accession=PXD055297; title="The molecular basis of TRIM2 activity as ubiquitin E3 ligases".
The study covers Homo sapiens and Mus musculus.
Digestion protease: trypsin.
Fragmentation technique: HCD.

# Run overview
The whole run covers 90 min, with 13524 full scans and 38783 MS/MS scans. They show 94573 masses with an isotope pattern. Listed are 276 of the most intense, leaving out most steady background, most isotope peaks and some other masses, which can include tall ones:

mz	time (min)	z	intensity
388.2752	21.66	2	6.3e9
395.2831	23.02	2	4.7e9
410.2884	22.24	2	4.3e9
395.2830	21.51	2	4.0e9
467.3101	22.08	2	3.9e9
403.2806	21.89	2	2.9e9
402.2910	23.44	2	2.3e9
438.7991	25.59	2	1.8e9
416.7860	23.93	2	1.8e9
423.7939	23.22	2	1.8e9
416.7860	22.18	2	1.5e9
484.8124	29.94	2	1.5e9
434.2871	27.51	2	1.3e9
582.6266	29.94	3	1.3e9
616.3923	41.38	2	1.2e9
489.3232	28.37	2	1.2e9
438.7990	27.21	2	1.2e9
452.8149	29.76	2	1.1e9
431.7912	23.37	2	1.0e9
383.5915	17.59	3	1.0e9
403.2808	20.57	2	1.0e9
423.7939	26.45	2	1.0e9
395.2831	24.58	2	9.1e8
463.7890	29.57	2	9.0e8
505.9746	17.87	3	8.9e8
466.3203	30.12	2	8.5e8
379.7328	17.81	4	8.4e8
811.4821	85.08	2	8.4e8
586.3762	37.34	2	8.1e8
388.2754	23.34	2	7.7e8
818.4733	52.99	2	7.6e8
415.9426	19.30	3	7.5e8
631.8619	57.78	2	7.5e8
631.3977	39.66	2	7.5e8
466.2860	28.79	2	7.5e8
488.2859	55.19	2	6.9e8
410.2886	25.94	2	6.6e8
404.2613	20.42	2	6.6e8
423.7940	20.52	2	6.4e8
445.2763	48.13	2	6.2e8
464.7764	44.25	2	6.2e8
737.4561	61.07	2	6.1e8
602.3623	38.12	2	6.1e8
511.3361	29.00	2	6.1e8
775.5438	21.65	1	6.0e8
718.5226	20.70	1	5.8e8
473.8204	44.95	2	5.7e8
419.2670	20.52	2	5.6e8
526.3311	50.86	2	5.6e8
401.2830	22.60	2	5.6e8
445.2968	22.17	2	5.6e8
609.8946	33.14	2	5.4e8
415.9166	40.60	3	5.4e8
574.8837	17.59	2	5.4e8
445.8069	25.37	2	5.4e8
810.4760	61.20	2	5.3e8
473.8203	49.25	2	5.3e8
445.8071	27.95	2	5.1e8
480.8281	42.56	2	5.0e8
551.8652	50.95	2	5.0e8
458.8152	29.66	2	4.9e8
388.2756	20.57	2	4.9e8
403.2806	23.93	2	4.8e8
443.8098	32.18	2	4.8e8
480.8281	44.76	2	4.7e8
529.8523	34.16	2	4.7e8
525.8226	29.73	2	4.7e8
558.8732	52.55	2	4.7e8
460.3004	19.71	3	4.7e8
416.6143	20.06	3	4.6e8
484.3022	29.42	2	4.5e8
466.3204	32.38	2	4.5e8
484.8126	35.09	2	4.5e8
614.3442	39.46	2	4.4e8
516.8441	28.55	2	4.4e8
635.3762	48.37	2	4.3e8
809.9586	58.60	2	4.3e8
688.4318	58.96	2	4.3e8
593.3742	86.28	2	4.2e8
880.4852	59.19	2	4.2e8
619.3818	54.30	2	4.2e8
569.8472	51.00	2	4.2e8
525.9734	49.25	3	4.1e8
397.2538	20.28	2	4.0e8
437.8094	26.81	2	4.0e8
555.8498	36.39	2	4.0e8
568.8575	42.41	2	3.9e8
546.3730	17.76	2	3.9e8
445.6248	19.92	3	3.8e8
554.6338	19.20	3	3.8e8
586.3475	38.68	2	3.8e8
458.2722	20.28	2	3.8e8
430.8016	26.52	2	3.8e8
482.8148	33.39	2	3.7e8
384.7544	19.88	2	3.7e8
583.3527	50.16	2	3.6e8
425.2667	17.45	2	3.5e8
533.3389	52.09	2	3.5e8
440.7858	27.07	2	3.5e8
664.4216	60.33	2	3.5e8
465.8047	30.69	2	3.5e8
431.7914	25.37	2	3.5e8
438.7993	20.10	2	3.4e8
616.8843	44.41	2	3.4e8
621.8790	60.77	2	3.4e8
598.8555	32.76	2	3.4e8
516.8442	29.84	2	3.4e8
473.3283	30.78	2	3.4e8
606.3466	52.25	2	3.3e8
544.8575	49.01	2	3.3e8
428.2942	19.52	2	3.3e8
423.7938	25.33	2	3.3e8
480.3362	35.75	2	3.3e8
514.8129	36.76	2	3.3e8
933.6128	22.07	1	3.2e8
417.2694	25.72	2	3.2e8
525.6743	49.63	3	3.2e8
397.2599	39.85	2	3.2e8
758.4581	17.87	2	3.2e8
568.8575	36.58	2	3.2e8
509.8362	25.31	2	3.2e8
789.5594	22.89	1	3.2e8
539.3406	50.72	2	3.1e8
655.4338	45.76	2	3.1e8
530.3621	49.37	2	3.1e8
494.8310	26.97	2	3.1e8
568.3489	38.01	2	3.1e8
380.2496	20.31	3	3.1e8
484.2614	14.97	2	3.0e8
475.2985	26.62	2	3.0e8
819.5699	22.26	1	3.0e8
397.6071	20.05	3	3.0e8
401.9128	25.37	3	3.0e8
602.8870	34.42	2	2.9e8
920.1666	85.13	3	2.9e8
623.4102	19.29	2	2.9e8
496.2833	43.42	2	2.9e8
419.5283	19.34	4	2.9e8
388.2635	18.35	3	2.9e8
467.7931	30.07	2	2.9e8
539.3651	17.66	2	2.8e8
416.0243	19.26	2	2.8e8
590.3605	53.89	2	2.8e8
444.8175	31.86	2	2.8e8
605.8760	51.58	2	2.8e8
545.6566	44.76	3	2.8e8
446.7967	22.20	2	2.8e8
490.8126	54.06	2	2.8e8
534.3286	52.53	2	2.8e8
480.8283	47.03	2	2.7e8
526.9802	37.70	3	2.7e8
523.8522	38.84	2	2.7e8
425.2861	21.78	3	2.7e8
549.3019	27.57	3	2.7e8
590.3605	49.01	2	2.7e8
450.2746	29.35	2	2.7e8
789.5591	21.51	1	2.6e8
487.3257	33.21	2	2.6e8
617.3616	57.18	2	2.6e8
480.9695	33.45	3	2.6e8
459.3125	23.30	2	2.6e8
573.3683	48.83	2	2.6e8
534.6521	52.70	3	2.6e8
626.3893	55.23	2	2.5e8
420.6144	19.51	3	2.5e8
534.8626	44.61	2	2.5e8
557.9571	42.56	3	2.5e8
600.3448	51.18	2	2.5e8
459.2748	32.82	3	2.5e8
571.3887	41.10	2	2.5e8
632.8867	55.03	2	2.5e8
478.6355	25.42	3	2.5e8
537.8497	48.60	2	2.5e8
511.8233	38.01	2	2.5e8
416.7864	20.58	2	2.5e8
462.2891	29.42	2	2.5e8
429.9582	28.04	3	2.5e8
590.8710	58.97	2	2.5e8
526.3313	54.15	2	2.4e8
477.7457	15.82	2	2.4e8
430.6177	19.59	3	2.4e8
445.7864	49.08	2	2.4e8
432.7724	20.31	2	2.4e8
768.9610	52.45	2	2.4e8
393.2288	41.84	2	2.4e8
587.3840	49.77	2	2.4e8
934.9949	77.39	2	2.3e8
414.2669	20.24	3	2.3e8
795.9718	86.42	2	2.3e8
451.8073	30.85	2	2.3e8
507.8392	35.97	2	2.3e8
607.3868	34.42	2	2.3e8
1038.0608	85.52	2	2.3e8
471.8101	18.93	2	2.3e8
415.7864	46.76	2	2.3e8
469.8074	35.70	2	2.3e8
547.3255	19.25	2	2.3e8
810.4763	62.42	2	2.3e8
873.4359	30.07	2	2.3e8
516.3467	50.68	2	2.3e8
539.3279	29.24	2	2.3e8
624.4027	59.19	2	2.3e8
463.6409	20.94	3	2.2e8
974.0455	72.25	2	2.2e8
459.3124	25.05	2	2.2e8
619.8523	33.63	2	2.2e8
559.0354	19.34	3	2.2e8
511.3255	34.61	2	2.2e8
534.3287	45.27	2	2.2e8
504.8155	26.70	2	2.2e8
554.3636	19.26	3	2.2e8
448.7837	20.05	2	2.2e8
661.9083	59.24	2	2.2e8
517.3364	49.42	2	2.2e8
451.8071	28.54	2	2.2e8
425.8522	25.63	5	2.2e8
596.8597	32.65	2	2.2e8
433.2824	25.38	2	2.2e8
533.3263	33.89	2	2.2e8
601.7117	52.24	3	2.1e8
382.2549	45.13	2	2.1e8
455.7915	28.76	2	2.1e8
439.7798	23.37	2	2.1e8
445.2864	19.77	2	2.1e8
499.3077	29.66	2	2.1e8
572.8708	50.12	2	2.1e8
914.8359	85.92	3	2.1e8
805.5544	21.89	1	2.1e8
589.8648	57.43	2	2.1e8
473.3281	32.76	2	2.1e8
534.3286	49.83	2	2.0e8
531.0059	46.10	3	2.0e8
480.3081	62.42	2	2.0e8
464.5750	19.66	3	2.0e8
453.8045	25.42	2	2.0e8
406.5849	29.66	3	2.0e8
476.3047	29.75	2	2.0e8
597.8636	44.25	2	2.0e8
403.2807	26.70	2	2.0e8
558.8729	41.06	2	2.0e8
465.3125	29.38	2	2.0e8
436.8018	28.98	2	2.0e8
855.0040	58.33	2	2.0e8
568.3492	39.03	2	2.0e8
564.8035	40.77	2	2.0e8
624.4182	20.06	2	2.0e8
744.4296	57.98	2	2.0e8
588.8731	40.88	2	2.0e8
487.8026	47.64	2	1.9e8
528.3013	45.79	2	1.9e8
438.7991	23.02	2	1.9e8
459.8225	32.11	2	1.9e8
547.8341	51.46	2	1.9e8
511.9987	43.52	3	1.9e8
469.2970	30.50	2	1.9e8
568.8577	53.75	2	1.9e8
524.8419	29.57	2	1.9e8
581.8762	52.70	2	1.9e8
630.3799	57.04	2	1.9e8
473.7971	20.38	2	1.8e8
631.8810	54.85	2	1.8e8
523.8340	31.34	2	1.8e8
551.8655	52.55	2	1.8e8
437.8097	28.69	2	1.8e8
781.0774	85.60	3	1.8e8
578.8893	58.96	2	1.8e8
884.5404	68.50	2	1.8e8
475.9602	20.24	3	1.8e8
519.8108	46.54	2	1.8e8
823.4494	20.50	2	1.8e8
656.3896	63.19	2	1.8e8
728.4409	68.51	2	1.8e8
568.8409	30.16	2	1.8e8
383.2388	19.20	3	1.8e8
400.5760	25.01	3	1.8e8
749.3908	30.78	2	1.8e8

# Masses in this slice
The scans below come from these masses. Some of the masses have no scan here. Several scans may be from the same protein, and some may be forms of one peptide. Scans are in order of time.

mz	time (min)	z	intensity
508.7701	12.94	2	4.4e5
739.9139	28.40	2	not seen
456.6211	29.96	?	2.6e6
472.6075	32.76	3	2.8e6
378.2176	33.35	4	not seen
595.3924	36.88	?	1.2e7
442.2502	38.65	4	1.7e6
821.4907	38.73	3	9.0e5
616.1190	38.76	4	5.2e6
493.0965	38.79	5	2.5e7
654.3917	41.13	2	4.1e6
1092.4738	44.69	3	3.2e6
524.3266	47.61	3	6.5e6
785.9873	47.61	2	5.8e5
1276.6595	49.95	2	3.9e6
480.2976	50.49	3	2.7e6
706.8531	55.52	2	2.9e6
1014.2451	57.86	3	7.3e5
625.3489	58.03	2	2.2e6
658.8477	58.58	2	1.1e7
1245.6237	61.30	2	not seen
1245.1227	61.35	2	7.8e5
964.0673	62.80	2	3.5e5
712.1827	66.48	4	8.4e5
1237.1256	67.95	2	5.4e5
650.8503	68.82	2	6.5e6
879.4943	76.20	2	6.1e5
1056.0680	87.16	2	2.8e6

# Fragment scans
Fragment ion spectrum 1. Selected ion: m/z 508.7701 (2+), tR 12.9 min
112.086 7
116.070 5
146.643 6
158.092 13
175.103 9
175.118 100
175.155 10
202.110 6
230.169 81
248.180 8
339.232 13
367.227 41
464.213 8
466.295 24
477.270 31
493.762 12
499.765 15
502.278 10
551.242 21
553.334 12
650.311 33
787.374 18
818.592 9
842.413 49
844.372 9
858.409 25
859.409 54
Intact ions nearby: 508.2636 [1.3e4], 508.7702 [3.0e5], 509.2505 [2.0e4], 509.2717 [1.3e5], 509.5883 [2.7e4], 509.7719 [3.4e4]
Labelled peaks:
175.118,y1 +R
464.213,y4 +SSD
551.242,y5 +S
650.311,y6 +V
367.227,b1 +(+229.16)-H
466.295,b2 +V
553.334,b3 +S
842.413,b6 +SSD
158.092,y1-NH3
339.232,a1
499.765,p-H2O 2+
112.086,immonium R-NH3
230.169,whole tag
Peptide call: (+229.16)-HVSSSDR
Confidence: 0.85
Other candidates: none of these (0.15)

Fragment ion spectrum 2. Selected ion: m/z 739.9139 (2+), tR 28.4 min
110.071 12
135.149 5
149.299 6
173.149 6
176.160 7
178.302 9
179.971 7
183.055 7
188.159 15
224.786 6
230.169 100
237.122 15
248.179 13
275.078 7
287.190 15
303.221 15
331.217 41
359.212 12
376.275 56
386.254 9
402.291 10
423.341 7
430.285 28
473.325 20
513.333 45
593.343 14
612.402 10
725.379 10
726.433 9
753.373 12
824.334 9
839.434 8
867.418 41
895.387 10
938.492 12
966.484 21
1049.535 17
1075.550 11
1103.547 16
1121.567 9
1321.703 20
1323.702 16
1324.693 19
Labelled peaks:
376.275,y1 +K(+229.16)
513.333,y2 +H
612.402,y3 +V
726.433,y4 +N
1049.535,y6 +YC(+57.02)
331.217,b1 +(+229.16)-T
430.285,b2 +V
593.343,b3 +Y
753.373,b4 +C(+57.02)
867.418,b5 +N
966.484,b6 +V
1103.547,b7 +H
303.221,a1
402.291,a2
725.379,a4
938.492,a6
1075.550,a7
275.078,int. C(+57.02)N
110.071,immonium H
230.169,whole tag
Peptide call: (+229.16)-TVYC(+57.02)NVHK(+229.16)
Confidence: 0.99

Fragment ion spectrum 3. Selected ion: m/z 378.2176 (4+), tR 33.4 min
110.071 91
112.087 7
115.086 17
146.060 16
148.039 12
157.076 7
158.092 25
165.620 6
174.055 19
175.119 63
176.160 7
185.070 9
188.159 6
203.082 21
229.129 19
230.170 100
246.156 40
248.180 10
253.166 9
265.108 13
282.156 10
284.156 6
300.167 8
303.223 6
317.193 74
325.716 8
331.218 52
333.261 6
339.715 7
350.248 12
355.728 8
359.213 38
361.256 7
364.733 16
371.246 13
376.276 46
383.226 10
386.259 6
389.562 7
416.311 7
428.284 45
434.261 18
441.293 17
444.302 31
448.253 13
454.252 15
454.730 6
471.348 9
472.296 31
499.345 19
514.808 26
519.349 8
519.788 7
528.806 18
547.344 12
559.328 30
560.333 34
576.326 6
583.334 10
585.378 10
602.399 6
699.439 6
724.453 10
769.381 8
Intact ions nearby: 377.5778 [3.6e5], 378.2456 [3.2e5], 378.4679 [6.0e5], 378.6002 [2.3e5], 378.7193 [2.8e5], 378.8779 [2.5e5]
Labelled peaks:
175.119,y1 +R
246.156,y2 +A
317.193,y3 +A
454.252,y4 +H
769.381,y6 +PW(+31.99)
519.788,y8 2+ +LR
576.326,y9 2+ +I
359.213,b1 +(+229.16)-E
472.296,b2 +I
585.378,b3 +L
371.246,b4 2+ +R
528.806,b6 2+ +PW(+31.99)
158.092,y1-NH3
229.129,y2-NH3
300.167,y3-NH3
454.730,y7-NH3 2+
724.453,b4-NH3
331.218,a1
444.302,a2
110.071,immonium H
112.087,immonium R-NH3
230.170,whole tag
Peptide call: (+229.16)-EILRPW(+31.99)HAAR
Confidence: 0.90

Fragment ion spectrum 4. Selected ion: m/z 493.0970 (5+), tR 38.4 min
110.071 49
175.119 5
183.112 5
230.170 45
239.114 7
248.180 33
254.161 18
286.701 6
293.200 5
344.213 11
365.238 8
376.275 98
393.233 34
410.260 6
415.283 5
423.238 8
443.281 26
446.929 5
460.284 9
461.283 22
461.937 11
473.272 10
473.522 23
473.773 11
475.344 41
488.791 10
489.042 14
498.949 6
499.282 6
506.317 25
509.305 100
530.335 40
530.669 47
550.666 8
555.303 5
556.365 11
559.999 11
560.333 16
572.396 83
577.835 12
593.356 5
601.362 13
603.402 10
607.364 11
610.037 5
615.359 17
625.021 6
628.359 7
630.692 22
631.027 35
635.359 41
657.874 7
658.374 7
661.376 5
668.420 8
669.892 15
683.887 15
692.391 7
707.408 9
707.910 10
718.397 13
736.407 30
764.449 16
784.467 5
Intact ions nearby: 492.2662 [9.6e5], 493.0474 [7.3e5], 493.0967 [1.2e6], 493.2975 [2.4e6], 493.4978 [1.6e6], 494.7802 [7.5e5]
Labelled peaks:
376.275,y1 +K(+229.16)
475.344,y2 +V
572.396,y3 +P
286.701,y3 2+
344.213,y4 2+ +D
668.420,y8 2+
530.335,y10 3+ +PR
393.233,b1 +(+229.16)-Y
506.317,b2 +L
635.359,b3 +E
736.407,b4 +T
559.999,b10 3+
630.692,b12 3+ +PD
718.397,b4-H2O
555.303,b7-NH3 2+
365.238,a1
607.364,a3
239.114,int. TH
254.161,int. PR
764.449,int. PPK(+229.16)PD
110.071,immonium H
230.170,whole tag
530.669,y10 3+ isotope
560.333,b10 3+ isotope
631.027,b12 3+ isotope
Peptide call: (+229.16)-YLETHPRPPK(+229.16)PDPVK(+229.16)
Confidence: 0.99

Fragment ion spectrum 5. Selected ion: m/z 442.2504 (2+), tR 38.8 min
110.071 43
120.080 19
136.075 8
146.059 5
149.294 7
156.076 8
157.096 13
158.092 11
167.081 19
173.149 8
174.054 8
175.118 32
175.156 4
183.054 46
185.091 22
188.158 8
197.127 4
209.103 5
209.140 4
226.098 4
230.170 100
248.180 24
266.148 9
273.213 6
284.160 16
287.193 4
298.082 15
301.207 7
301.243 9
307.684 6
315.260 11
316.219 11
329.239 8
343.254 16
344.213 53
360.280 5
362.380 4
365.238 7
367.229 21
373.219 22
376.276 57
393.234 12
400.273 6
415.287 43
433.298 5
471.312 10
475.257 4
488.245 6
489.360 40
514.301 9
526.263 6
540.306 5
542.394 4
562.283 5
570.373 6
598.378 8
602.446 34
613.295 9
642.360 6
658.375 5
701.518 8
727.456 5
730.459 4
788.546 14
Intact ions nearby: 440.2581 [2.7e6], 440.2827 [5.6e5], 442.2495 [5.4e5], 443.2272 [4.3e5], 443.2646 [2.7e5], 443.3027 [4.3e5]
Labelled peaks: no ion series assigned
Peptide call: no peptide assigned

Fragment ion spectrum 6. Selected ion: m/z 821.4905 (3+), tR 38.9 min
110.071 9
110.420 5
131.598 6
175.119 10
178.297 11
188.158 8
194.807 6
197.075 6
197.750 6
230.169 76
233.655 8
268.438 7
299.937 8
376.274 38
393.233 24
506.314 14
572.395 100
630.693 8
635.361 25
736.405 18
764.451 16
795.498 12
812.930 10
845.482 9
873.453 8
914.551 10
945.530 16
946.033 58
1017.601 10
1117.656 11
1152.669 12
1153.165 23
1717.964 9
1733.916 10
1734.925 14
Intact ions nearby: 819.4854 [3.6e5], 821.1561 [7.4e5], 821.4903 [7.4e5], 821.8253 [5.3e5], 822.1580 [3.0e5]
Labelled peaks:
376.274,y1 +K(+229.16)
572.395,y3 +PV
393.233,b1 +(+229.16)-Y
506.314,b2 +L
635.361,b3 +E
736.405,b4 +T
873.453,b5 +H
945.530,b12 2+
764.451,int. PPK(+229.16)PD
110.071,immonium H
230.169,whole tag
946.033,b12 2+ isotope
Peptide call: (+229.16)-YLETHPRPPK(+229.16)PDPVK(+229.16) selected as M+1
Confidence: 0.99

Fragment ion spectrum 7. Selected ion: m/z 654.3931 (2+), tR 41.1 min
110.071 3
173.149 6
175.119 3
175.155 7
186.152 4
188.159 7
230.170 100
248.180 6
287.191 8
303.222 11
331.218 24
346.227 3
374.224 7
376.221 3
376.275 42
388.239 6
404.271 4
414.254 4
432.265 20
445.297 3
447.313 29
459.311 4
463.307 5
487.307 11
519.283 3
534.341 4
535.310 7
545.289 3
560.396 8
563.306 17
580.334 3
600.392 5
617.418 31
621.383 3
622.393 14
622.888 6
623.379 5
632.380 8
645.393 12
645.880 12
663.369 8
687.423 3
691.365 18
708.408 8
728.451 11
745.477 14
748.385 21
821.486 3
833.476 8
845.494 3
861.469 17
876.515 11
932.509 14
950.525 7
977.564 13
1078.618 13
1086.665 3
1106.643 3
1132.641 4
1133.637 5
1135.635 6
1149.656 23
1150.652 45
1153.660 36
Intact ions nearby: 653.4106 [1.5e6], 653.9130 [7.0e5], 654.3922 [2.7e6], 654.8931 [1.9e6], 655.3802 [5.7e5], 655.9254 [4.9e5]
Labelled peaks:
376.275,y1 +K(+229.16)
447.313,y2 +A
560.396,y3 +L
617.418,y4 +G
745.477,y5 +Q
876.515,y6 +M
977.564,y7 +T
331.218,b1 +(+229.16)-T
432.265,b2 +T
563.306,b3 +M
691.365,b4 +Q
748.385,b5 +G
861.469,b6 +L
932.509,b7 +A
600.392,y4-NH3
728.451,y5-NH3
414.254,b2-H2O
303.222,a1
404.271,a2
535.310,a3
663.369,a4
833.476,a6
645.880,p-NH3 2+
230.170,whole tag
Peptide call: (+229.16)-TTMQGLAK(+229.16)
Confidence: 0.99

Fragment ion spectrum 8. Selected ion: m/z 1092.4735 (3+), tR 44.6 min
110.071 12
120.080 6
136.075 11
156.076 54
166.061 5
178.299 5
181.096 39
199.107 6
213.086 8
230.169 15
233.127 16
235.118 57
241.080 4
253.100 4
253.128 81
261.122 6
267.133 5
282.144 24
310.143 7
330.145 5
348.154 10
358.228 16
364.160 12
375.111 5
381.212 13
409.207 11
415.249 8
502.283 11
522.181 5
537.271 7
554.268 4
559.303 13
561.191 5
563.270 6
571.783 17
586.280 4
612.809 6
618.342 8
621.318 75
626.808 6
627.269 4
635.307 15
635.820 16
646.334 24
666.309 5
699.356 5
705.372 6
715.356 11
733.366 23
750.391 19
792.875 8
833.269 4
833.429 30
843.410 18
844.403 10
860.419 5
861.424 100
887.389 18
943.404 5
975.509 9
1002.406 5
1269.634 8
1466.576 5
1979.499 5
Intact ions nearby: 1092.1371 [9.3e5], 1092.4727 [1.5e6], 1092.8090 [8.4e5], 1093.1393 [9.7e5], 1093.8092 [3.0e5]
Labelled peaks:
156.076,y1 +H
253.128,y2 +P
627.269,y6
887.389,y8 +PY
1002.406,y9 +D
358.228,b1 +(+229.16)-Q
415.249,b2 +G
502.283,b3 +S
559.303,b4 +G
646.334,b5 +S
733.366,b6 +S
861.424,b7 +Q
235.118,y2-H2O
364.160,y3-H2O
715.356,b6-H2O
843.410,b7-H2O
844.403,b7-NH3
618.342,a5
705.372,a6
833.429,a7
213.086,int. DP
233.127,int. PY-CO
261.122,int. PY
330.145,int. PYS-H2O
348.154,int. PYS
375.111,int. GSDD
110.071,immonium H
120.080,immonium F
136.075,immonium Y
230.169,whole tag
Peptide call: (+229.16)-QGSGSSQPM(+15.99)EVQEGYGFGSDDPYSSAEPH
Confidence: 0.85
Other candidates: none of these (0.15)

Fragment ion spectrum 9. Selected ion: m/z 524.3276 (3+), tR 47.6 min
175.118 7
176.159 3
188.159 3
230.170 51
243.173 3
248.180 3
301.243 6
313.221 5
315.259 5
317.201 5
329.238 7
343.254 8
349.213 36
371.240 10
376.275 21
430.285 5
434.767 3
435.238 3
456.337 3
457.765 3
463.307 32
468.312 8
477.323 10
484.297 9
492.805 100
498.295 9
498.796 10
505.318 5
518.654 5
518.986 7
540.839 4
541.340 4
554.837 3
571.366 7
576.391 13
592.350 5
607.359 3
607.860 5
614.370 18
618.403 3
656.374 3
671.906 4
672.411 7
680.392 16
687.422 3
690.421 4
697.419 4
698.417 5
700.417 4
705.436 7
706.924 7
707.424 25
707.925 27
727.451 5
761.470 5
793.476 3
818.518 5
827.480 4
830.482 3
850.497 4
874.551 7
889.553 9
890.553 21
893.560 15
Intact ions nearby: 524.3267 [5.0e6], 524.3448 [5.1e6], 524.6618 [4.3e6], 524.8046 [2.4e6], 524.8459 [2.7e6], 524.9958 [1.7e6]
Labelled peaks:
376.275,y1 +K(+229.16)
463.307,y2 +S
576.391,y3 +L
761.470,y5 +GQ
874.551,y6 +L
329.238,b1 +(+229.16)-V
243.173,b2 2+ +R
697.419,b4 +PD
349.213,b4 2+
498.295,b7 2+ +LGQ
554.837,b8 2+ +L
687.422,y4-NH3
468.312,b2-NH3
680.392,b4-NH3
793.476,b5-NH3
850.497,b6-NH3
301.243,a1
518.654,p-NH3 3+
230.170,whole tag
498.796,b7 2+ isotope
518.986,p-NH3 3+ isotope
Peptide call: (+229.16)-VRPDLGQLSK(+229.16)
Confidence: 0.99

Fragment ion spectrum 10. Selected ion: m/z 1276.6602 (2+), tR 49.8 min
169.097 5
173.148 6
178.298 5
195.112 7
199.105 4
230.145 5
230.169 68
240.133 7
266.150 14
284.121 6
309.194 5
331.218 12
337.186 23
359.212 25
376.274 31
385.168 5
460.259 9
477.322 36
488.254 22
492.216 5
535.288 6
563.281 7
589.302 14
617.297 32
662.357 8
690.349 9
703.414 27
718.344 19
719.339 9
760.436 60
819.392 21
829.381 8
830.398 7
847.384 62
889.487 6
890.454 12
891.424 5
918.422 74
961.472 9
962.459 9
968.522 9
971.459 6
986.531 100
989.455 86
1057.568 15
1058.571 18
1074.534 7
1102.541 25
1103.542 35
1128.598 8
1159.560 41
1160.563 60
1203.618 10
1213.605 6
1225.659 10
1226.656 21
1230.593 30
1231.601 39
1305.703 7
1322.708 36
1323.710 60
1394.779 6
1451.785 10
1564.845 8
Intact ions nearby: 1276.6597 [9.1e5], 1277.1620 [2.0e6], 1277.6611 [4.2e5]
Labelled peaks:
376.274,y1 +K(+229.16)
477.322,y2 +T
703.414,y4 +PE
760.436,y5 +G
889.487,y6 +E
986.531,y7 +P
1057.568,y8 +A
1128.598,y9 +A
1225.659,y10 +P
1322.708,y11 +P
359.212,b1 +(+229.16)-E
488.254,b2 +E
617.297,b3 +E
718.344,b4 +T
847.384,b5 +E
918.422,b6 +A
989.455,b7 +A
1102.541,b8 +I
1159.560,b9 +G
1230.593,b10 +A
829.381,b5-H2O
331.218,a1
460.259,a2
589.302,a3
690.349,a4
819.392,a5
169.097,int. AP
195.112,int. PP
240.133,int. PAA
266.150,int. APP
284.121,int. PEG
337.186,int. APPA
385.168,int. GPET
563.281,int. PPAAPE
230.169,whole tag
1058.571,y8 isotope
1231.601,b10 isotope
Peptide call: (+229.16)-EEETEAAIGAPPAAPEGPETK(+229.16)
Confidence: 0.99

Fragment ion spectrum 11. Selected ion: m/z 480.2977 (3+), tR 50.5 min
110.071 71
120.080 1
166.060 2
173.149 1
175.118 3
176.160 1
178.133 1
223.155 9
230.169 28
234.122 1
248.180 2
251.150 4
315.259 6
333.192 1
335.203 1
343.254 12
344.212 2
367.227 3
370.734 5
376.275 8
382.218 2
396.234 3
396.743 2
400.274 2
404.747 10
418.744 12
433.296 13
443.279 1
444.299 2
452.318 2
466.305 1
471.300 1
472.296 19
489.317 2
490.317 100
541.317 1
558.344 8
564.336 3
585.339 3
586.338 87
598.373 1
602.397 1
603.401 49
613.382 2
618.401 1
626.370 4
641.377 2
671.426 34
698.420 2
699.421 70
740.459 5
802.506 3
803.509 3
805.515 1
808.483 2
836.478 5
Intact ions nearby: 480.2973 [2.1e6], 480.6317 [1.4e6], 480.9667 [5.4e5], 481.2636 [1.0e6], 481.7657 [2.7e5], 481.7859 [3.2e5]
Labelled peaks:
376.275,y1 +K(+229.16)
433.296,y2 +G
490.317,y3 +G
603.401,y4 +I
740.459,y5 +H
370.734,y5 2+
343.254,b1 +(+229.16)-I
472.296,b2 +E
586.338,b3 +N
699.421,b4 +I
836.478,b5 +H
418.744,b5 2+
315.259,a1
444.299,a2
558.344,a3
671.426,a4
808.483,a5
223.155,int. IH-CO
251.150,int. IH
110.071,immonium H
230.169,whole tag
Peptide call: (+229.16)-IENIHIGGK(+229.16)
Confidence: 0.99

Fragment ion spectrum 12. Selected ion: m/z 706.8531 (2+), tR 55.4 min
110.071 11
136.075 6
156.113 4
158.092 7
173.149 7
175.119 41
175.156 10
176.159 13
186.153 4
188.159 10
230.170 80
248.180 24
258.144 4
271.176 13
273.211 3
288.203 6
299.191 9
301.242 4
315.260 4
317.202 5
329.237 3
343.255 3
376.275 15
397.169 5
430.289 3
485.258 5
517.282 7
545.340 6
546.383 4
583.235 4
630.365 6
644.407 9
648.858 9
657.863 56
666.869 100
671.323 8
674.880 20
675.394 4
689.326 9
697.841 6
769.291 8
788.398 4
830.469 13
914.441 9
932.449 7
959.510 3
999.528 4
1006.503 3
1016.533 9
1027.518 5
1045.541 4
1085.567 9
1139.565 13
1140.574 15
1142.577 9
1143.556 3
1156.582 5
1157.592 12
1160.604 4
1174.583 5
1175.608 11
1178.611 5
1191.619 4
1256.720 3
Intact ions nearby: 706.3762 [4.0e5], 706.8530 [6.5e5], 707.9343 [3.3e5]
Labelled peaks:
175.119,y1 +R
288.203,y2 +L
545.340,y5 +SGL
644.407,y6 +V
830.469,y8 +GE
959.510,y9 +E
1016.533,y10 +G
397.169,b1 +(+229.16)-S(+79.97)
583.235,b3 +GE
769.291,b5 +GE
158.092,y1-NH3
271.176,y2-NH3
485.258,b3-H3PO4
671.323,b5-H3PO4
914.441,b8-H3PO4
1027.518,b9-H3PO4
657.863,p-H3PO4 2+
697.841,p-H2O 2+
258.144,int. SGL
230.170,whole tag
Peptide call: (+229.16)-S(+79.97)GEGEVSGLLR
Confidence: 0.99

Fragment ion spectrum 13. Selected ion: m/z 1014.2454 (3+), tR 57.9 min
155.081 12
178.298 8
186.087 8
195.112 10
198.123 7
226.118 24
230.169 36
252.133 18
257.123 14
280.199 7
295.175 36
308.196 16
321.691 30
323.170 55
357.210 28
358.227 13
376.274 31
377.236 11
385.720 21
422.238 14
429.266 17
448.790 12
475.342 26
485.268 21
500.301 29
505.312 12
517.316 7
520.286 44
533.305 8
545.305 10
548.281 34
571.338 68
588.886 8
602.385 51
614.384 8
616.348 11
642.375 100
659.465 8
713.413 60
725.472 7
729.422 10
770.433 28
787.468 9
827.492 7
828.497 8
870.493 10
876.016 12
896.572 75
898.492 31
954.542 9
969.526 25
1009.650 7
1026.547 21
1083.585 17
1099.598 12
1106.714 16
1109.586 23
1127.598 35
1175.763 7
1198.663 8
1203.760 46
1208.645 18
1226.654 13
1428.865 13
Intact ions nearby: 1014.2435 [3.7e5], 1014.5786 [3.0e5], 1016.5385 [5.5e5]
Labelled peaks:
376.274,y1 +K(+229.16)
475.342,y2 +V
659.465,y4 +AI
358.227,b2 +(+229.16)-GA
429.266,b3 +A
500.301,b4 +A
571.338,b5 +A
642.375,b6 +A
713.413,b7 +A
770.433,b8 +G
898.492,b9 +Q
969.526,b10 +A
1026.547,b11 +G
1127.598,b12 +T
1226.654,b13 +V
896.572,y7-CH4SO
1106.714,y9-CH4SO
1203.760,y10-CH4SO
1428.865,y13-CH4SO
1109.586,b12-H2O
1208.645,b13-H2O
614.384,a6
870.493,a9
1099.598,a12
1198.663,a13
226.118,int. PGA
252.133,int. PPG
257.123,int. AGQ
308.196,int. PPL
323.170,int. PPGA
533.305,int. PGAPPL
230.169,whole tag
Peptide call: (+229.16)-GAAAAAAGQAGTVPPGAPGAPPLPGM(+15.99)AIVK(+229.16)
Confidence: 0.90

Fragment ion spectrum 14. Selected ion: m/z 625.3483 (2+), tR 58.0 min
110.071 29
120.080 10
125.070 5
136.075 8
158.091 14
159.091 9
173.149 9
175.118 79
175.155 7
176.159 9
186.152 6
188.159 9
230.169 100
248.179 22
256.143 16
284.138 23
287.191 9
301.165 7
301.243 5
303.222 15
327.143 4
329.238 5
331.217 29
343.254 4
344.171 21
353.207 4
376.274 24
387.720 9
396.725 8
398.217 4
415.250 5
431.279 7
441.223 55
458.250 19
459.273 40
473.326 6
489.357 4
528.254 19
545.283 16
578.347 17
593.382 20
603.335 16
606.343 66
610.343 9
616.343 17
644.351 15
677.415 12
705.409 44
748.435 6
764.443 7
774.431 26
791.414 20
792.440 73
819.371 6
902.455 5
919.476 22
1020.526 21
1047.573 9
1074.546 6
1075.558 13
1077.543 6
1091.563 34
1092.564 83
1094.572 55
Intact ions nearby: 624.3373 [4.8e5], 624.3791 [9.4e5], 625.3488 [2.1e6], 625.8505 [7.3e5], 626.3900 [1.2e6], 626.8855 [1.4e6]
Labelled peaks:
175.118,y1 +R
458.250,y3 +PW
545.283,y4 +S
644.351,y5 +V
791.414,y6 +F
919.476,y7 +Q
331.217,b1 +(+229.16)-T
459.273,b2 +Q
606.343,b3 +F
705.409,b4 +V
792.440,b5 +S
158.091,y1-NH3
344.171,y2-NH3
441.223,y3-NH3
528.254,y4-NH3
902.455,y7-NH3
774.431,b5-H2O
303.222,a1
431.279,a2
578.347,a3
677.415,a4
764.443,a5
616.343,p-H2O 2+
256.143,int. PW-CO
284.138,int. PW
120.080,immonium F
159.091,immonium W
230.169,whole tag
Peptide call: (+229.16)-TQFVSPWR
Confidence: 0.99

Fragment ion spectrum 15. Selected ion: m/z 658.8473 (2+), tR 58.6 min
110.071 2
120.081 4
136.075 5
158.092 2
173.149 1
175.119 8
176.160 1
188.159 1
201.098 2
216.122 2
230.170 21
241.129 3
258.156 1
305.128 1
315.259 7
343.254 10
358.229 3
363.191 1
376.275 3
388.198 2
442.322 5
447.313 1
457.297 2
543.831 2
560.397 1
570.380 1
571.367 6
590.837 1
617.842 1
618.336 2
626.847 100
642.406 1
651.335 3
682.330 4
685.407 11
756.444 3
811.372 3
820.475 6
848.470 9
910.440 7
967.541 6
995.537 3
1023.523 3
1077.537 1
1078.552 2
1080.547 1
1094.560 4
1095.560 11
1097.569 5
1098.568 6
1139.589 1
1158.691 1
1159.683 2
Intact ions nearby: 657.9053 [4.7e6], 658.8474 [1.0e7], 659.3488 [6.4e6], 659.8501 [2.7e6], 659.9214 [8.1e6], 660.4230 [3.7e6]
Labelled peaks:
175.119,y1 +R
343.254,b1 +(+229.16)-I
442.322,b2 +V
571.367,b3 +E
685.407,b4 +N
848.470,b5 +Y
995.537,b6 +F
158.092,y1-NH3
258.156,y2-CH4SO
305.128,y2-NH3
682.330,y5-CH4SO
811.372,y6-CH4SO
910.440,y7-CH4SO
315.259,a1
820.475,a5
967.541,a6
626.847,p-CH4SO 2+
120.081,immonium F
136.075,immonium Y
230.170,whole tag
Peptide call: (+229.16)-IVENYFM(+15.99)R
Confidence: 0.99

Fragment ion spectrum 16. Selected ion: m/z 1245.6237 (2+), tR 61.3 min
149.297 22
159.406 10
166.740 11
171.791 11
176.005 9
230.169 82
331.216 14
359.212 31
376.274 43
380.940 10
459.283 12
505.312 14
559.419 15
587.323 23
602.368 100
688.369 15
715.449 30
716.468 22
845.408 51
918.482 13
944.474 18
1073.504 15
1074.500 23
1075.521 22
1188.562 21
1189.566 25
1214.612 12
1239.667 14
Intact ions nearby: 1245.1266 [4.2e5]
Labelled peaks:
376.274,y1 +K(+229.16)
505.312,y2 +E
602.368,y3 +P
715.449,y4 +L
359.212,b1 +(+229.16)-E
587.323,b3 +VE
845.408,b5 +EE
944.474,b6 +V
1073.504,b7 +E
331.216,a1
230.169,whole tag
1074.500,b7 isotope
Peptide call: (+229.16)-EVEEEVENPEM(+15.99)VDLPEK(+229.16) selected as M+1
Confidence: 0.95

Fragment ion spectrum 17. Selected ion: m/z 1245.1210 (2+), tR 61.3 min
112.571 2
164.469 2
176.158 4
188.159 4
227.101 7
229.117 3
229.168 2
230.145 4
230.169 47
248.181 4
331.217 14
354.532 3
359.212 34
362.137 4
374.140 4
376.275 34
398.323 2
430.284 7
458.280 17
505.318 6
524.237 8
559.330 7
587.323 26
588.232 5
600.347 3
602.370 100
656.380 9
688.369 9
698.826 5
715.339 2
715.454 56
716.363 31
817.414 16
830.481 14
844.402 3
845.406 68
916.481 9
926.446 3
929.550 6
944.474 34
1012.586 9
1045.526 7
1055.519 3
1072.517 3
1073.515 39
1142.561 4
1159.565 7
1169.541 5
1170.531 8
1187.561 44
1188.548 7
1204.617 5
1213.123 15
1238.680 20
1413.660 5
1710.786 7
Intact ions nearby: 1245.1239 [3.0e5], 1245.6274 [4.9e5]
Labelled peaks:
376.275,y1 +K(+229.16)
505.318,y2 +E
602.370,y3 +P
715.454,y4 +L
830.481,y5 +D
929.550,y6 +V
359.212,b1 +(+229.16)-E
458.280,b2 +V
587.323,b3 +E
716.363,b4 +E
845.406,b5 +E
944.474,b6 +V
1073.515,b7 +E
1187.561,b8 +N
1413.660,b10 +PE
1012.586,y7-CH4SO
1238.680,y9-CH4SO
1169.541,b8-H2O
1170.531,b8-NH3
1710.786,b13-CH4SO
331.217,a1
430.284,a2
559.330,a3
688.369,a4
817.414,a5
916.481,a6
1045.526,a7
1159.565,a8
1213.123,p-CH4SO 2+
227.101,int. PE
229.117,int. VE
362.137,int. M(+15.99)VD
374.140,int. PEM(+15.99)
588.232,int. PEM(+15.99)VD
230.169,whole tag
Peptide call: (+229.16)-EVEEEVENPEM(+15.99)VDLPEK(+229.16)
Confidence: 0.99

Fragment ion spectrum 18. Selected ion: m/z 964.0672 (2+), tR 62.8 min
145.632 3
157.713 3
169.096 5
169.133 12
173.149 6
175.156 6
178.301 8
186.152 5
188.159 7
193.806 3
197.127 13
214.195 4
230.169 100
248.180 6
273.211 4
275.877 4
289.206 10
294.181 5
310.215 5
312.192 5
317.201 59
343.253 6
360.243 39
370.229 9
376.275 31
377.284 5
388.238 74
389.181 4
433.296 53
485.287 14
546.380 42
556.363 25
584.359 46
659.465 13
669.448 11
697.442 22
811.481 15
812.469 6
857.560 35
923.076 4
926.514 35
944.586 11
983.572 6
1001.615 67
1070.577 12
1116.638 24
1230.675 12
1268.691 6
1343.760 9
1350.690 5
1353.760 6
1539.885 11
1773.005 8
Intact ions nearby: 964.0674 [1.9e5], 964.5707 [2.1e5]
Labelled peaks:
376.275,y1 +K(+229.16)
433.296,y2 +G
546.380,y3 +L
659.465,y4 +I
857.560,y6 +PT
944.586,y7 +S
1001.615,y8 +G
1116.638,y9 +N(+0.98)
1230.675,y10 +N
1343.760,y11 +I
1539.885,y13 +PV
317.201,b1 +(+229.16)-S
388.238,b2 +A
485.287,b3 +P
584.359,b4 +V
697.442,b5 +I
811.481,b6 +N
926.514,b7 +N(+0.98)
1070.577,b9 +GS
370.229,b2-H2O
289.206,a1
360.243,a2
556.363,a4
669.448,a5
169.096,int. AP
169.133,int. PV-CO
197.127,int. PV
294.181,int. PTI-H2O
312.192,int. PTI
230.169,whole tag
Peptide call: (+229.16)-SAPVINN(+0.98)GSPTILGK(+229.16)
Confidence: 0.99

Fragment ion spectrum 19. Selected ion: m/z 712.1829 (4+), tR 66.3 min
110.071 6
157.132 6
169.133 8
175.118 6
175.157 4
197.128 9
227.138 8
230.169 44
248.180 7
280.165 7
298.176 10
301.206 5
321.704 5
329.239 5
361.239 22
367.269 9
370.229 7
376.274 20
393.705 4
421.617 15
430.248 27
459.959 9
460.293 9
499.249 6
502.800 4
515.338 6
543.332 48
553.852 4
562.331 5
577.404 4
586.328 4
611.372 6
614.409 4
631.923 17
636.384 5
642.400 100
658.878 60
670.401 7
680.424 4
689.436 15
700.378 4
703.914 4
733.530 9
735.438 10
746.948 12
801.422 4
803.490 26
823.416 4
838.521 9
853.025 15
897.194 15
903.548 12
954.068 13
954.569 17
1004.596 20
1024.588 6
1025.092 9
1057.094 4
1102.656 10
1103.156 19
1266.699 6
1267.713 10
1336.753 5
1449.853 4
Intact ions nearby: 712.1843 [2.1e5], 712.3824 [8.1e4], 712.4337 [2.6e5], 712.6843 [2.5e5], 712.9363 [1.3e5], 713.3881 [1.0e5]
Labelled peaks:
376.274,y1 +K(+229.16)
733.530,y2 +K(+229.16)
367.269,y2 2+
631.923,y5 2+ +K(+229.16)GD
421.617,y5 3+
689.436,y6 2+ +D
459.959,y6 3+
746.948,y7 2+ +D
803.490,y8 2+ +L
853.025,y9 2+ +V
903.548,y10 2+ +T
954.068,y11 2+ +T
636.384,y11 3+
1004.596,y12 2+ +T
1102.656,y14 2+ +PV
735.438,y14 3+
301.206,b1 +(+229.16)-A
430.248,b2 +E
543.332,b3 +I
642.400,b4 +V
838.521,b6 +PV
1057.094,b16 2+
680.424,y6-H2O 2+
515.338,a3
614.409,a4
169.133,int. VP-CO
197.128,int. VP
280.165,int. PVT-H2O
298.176,int. PVT
230.169,whole tag
460.293,y6 3+ isotope
954.569,y11 2+ isotope
1103.156,y14 2+ isotope
Peptide call: (+229.16)-AEIVPVTTTVLDDK(+229.16)GDK(+229.16)K(+229.16)
Confidence: 0.99

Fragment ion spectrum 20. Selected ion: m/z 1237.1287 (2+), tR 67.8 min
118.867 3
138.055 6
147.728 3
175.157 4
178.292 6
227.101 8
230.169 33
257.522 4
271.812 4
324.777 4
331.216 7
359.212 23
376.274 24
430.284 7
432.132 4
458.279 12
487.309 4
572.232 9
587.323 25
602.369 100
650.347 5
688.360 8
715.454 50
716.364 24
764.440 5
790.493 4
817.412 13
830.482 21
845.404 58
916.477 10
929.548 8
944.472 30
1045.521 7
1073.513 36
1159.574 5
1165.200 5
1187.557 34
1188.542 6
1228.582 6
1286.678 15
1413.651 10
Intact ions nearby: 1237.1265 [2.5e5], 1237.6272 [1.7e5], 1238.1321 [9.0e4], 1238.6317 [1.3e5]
Against scan 17, the neutral mass is about 15.98 Da lighter. The peaks in common include scan 17's b7, b8, b10, y1, y3, y4, y5 and y6.
Labelled peaks:
376.274,y1 +K(+229.16)
602.369,y3 +PE
715.454,y4 +L
830.482,y5 +D
929.548,y6 +V
1286.678,y9 +PEM
359.212,b1 +(+229.16)-E
458.279,b2 +V
587.323,b3 +E
716.364,b4 +E
845.404,b5 +E
944.472,b6 +V
1073.513,b7 +E
1187.557,b8 +N
1413.651,b10 +PE
487.309,y2-H2O
331.216,a1
430.284,a2
817.412,a5
916.477,a6
1045.521,a7
227.101,int. PE
572.232,int. PEMVD
230.169,whole tag
Peptide call: (+229.16)-EVEEEVENPEMVDLPEK(+229.16)
Confidence: 0.99

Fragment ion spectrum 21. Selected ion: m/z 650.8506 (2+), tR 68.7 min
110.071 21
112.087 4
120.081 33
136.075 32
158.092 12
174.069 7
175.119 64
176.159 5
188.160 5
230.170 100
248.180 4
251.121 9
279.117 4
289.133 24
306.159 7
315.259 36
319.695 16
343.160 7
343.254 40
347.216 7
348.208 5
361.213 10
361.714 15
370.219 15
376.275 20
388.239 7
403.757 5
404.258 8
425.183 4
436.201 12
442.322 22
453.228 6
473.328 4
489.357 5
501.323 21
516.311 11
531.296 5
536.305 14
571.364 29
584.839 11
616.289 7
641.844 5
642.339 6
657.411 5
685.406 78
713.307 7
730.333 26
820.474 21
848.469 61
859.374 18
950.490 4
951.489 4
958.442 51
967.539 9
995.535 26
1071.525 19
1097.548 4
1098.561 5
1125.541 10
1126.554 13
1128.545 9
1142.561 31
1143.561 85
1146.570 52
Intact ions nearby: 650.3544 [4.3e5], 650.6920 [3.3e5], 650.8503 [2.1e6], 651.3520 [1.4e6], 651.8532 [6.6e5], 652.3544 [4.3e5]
Relative to scan 15, this peptide measures about 15.99 Da lighter. Recurring here: that scan's b1, b2, b3, b4, b5, b6 and y1.
Labelled peaks:
175.119,y1 +R
306.159,y2 +M
453.228,y3 +F
616.289,y4 +Y
730.333,y5 +N
859.374,y6 +E
958.442,y7 +V
343.254,b1 +(+229.16)-I
442.322,b2 +V
571.364,b3 +E
685.406,b4 +N
848.469,b5 +Y
995.535,b6 +F
158.092,y1-NH3
289.133,y2-NH3
436.201,y3-NH3
713.307,y5-NH3
315.259,a1
657.411,a4
820.474,a5
967.539,a6
641.844,p-H2O 2+
642.339,p-NH3 2+
251.121,int. FM-CO
279.117,int. FM
343.160,int. VEN
425.183,int. NYF
112.087,immonium R-NH3
120.081,immonium F
136.075,immonium Y
230.170,whole tag
Peptide call: (+229.16)-IVENYFMR
Confidence: 0.99

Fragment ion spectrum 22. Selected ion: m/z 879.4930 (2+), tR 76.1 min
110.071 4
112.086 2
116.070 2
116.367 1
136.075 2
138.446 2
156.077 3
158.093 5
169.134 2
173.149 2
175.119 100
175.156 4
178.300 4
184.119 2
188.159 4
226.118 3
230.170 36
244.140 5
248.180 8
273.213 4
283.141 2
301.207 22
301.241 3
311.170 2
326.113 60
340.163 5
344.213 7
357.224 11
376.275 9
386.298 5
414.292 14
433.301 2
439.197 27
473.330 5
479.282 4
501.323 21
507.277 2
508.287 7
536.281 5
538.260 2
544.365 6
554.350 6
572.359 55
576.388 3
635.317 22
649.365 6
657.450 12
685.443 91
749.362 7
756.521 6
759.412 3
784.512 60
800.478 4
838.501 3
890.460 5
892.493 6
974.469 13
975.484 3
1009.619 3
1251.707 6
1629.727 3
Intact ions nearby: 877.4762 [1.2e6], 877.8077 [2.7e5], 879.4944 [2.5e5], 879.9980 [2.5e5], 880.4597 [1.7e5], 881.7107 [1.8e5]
Labelled peaks:
175.119,y1 +R
326.113,y2 +C(+47.98)
439.197,y3 +L
538.260,y4 +V
635.317,y5 +P
749.362,y7 +GG
974.469,y9 +PQ
301.207,b1 +(+229.16)-A
414.292,b2 +I
501.323,b3 +S
572.359,b4 +A
685.443,b5 +L
784.512,b6 +V
1009.619,b8 +PQ
158.093,y1-NH3
554.350,b4-H2O
273.213,a1
386.298,a2
473.330,a3
544.365,a4
657.450,a5
756.521,a6
226.118,int. PQ
283.141,int. PQG
311.170,int. GGPV
340.163,int. PQGG
536.281,int. PQGGPV
112.086,immonium R-NH3
230.170,whole tag
Peptide call: (+229.16)-AISALVPQGGPVLC(+47.98)R
Confidence: 0.90

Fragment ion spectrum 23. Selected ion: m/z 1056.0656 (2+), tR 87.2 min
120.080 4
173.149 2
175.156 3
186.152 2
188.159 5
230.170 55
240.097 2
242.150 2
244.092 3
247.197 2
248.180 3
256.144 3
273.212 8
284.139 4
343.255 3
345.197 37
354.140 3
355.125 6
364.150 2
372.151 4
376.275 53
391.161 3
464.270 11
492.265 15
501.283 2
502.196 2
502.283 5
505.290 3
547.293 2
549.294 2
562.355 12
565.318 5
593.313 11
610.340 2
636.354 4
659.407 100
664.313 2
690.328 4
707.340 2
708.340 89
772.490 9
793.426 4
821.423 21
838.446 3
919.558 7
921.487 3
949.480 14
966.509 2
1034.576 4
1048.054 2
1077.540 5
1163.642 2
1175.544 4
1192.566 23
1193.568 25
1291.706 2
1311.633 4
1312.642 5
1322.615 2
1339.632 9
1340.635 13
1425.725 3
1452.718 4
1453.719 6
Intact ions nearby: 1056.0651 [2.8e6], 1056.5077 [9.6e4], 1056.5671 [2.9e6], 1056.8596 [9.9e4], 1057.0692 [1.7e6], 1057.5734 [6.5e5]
Labelled peaks:
376.275,y1 +K(+229.16)
562.355,y2 +W
659.407,y3 +P
772.490,y4 +L
919.558,y5 +F
1034.576,y6 +D
345.197,b1 +(+229.16)-D
492.265,b2 +F
593.313,b3 +T
708.340,b4 +D
821.423,b5 +I
949.480,b6 +Q
1077.540,b7 +Q
1192.566,b8 +D
1339.632,b9 +F
1452.718,b10 +L
690.328,b4-H2O
1175.544,b8-NH3
1322.615,b9-NH3
464.270,a2
565.318,a3
793.426,a5
921.487,a6
1311.633,a9
242.150,int. IQ
244.092,int. QD
256.144,int. PW-CO
284.139,int. PW
364.150,int. FTD
372.151,int. QQD
391.161,int. QDF
120.080,immonium F
230.170,whole tag
1193.568,b8 isotope
1312.642,a9 isotope
1340.635,b9 isotope
1453.719,b10 isotope
Peptide call: (+229.16)-DFTDIQQDFLPWK(+229.16)
Confidence: 0.99

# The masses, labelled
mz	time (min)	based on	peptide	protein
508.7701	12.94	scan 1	(+229.16)-HVSSSDR	Tbc1d23
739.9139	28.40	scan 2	(+229.16)-TVYC(+57.02)NVHK(+229.16)	Trim28
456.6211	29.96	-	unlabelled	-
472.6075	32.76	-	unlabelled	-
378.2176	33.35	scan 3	(+229.16)-EILRPW(+31.99)HAAR	Mta1
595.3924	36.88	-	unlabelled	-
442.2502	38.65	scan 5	unlabelled	-
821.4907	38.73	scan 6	(+229.16)-YLETHPRPPK(+229.16)PDPVK(+229.16) selected as M+1	Mta1
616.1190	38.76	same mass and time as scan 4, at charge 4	(+229.16)-YLETHPRPPK(+229.16)PDPVK(+229.16)	Mta1
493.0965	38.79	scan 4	(+229.16)-YLETHPRPPK(+229.16)PDPVK(+229.16)	Mta1
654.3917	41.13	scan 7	(+229.16)-TTMQGLAK(+229.16)	Acaa1a (or a close relative)
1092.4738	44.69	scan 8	(+229.16)-QGSGSSQPM(+15.99)EVQEGYGFGSDDPYSSAEPH	Trim28
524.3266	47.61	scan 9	(+229.16)-VRPDLGQLSK(+229.16)	Ndufa8
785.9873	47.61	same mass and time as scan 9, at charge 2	(+229.16)-VRPDLGQLSK(+229.16)	Ndufa8
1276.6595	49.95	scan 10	(+229.16)-EEETEAAIGAPPAAPEGPETK(+229.16)	Trim28
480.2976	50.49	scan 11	(+229.16)-IENIHIGGK(+229.16)	Ap3b1
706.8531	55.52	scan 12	(+229.16)-S(+79.97)GEGEVSGLLR	Trim28
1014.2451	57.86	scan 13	(+229.16)-GAAAAAAGQAGTVPPGAPGAPPLPGM(+15.99)AIVK(+229.16)	Trim28
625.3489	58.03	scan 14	(+229.16)-TQFVSPWR	Ap3b1
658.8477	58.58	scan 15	(+229.16)-IVENYFM(+15.99)R	Trim28
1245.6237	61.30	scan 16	(+229.16)-EVEEEVENPEM(+15.99)VDLPEK(+229.16) selected as M+1	Mta1
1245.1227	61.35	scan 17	(+229.16)-EVEEEVENPEM(+15.99)VDLPEK(+229.16)	Mta1
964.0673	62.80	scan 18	(+229.16)-SAPVINN(+0.98)GSPTILGK(+229.16)	Mta1
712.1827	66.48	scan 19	(+229.16)-AEIVPVTTTVLDDK(+229.16)GDK(+229.16)K(+229.16)	Acaa1a
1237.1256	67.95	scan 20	(+229.16)-EVEEEVENPEMVDLPEK(+229.16)	Mta1
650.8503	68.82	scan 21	(+229.16)-IVENYFMR	Trim28
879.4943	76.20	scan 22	(+229.16)-AISALVPQGGPVLC(+47.98)R	Mta1
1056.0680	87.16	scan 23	(+229.16)-DFTDIQQDFLPWK(+229.16)	Mta1

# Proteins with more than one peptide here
- Scans 2, 8, 10, 12, 13, 15 and 21: 6 peptides of Transcription intermediary factor 1-beta (Trim28, Q62318). These scans cover residues 130-137, 207-214, 436-464, 473-483 and 525-575 of its 834 residues.
- Scans 3, 4, 6, 16, 17, 18, 20, 22 and 23: 6 peptides of Metastasis-associated protein MTA1 (Mta1, Q8K4B0). These scans cover residues 82-98, 268-282, 306-318, 488-497, 540-554 and 568-582 of its 715 residues.
- Scans 7 and 19: 2 peptides of 3-ketoacyl-CoA thiolase A, peroxisomal (Acaa1a, Q921H8). These scans cover residues 221-238 and 252-259 of its 424 residues. 1 of the peptides could also come from a close relative.
- Scans 11 and 14: 2 peptides of AP-3 complex subunit beta-1 (Ap3b1, Q9Z1T1). These scans cover residues 254-261 and 925-933 of its 1105 residues.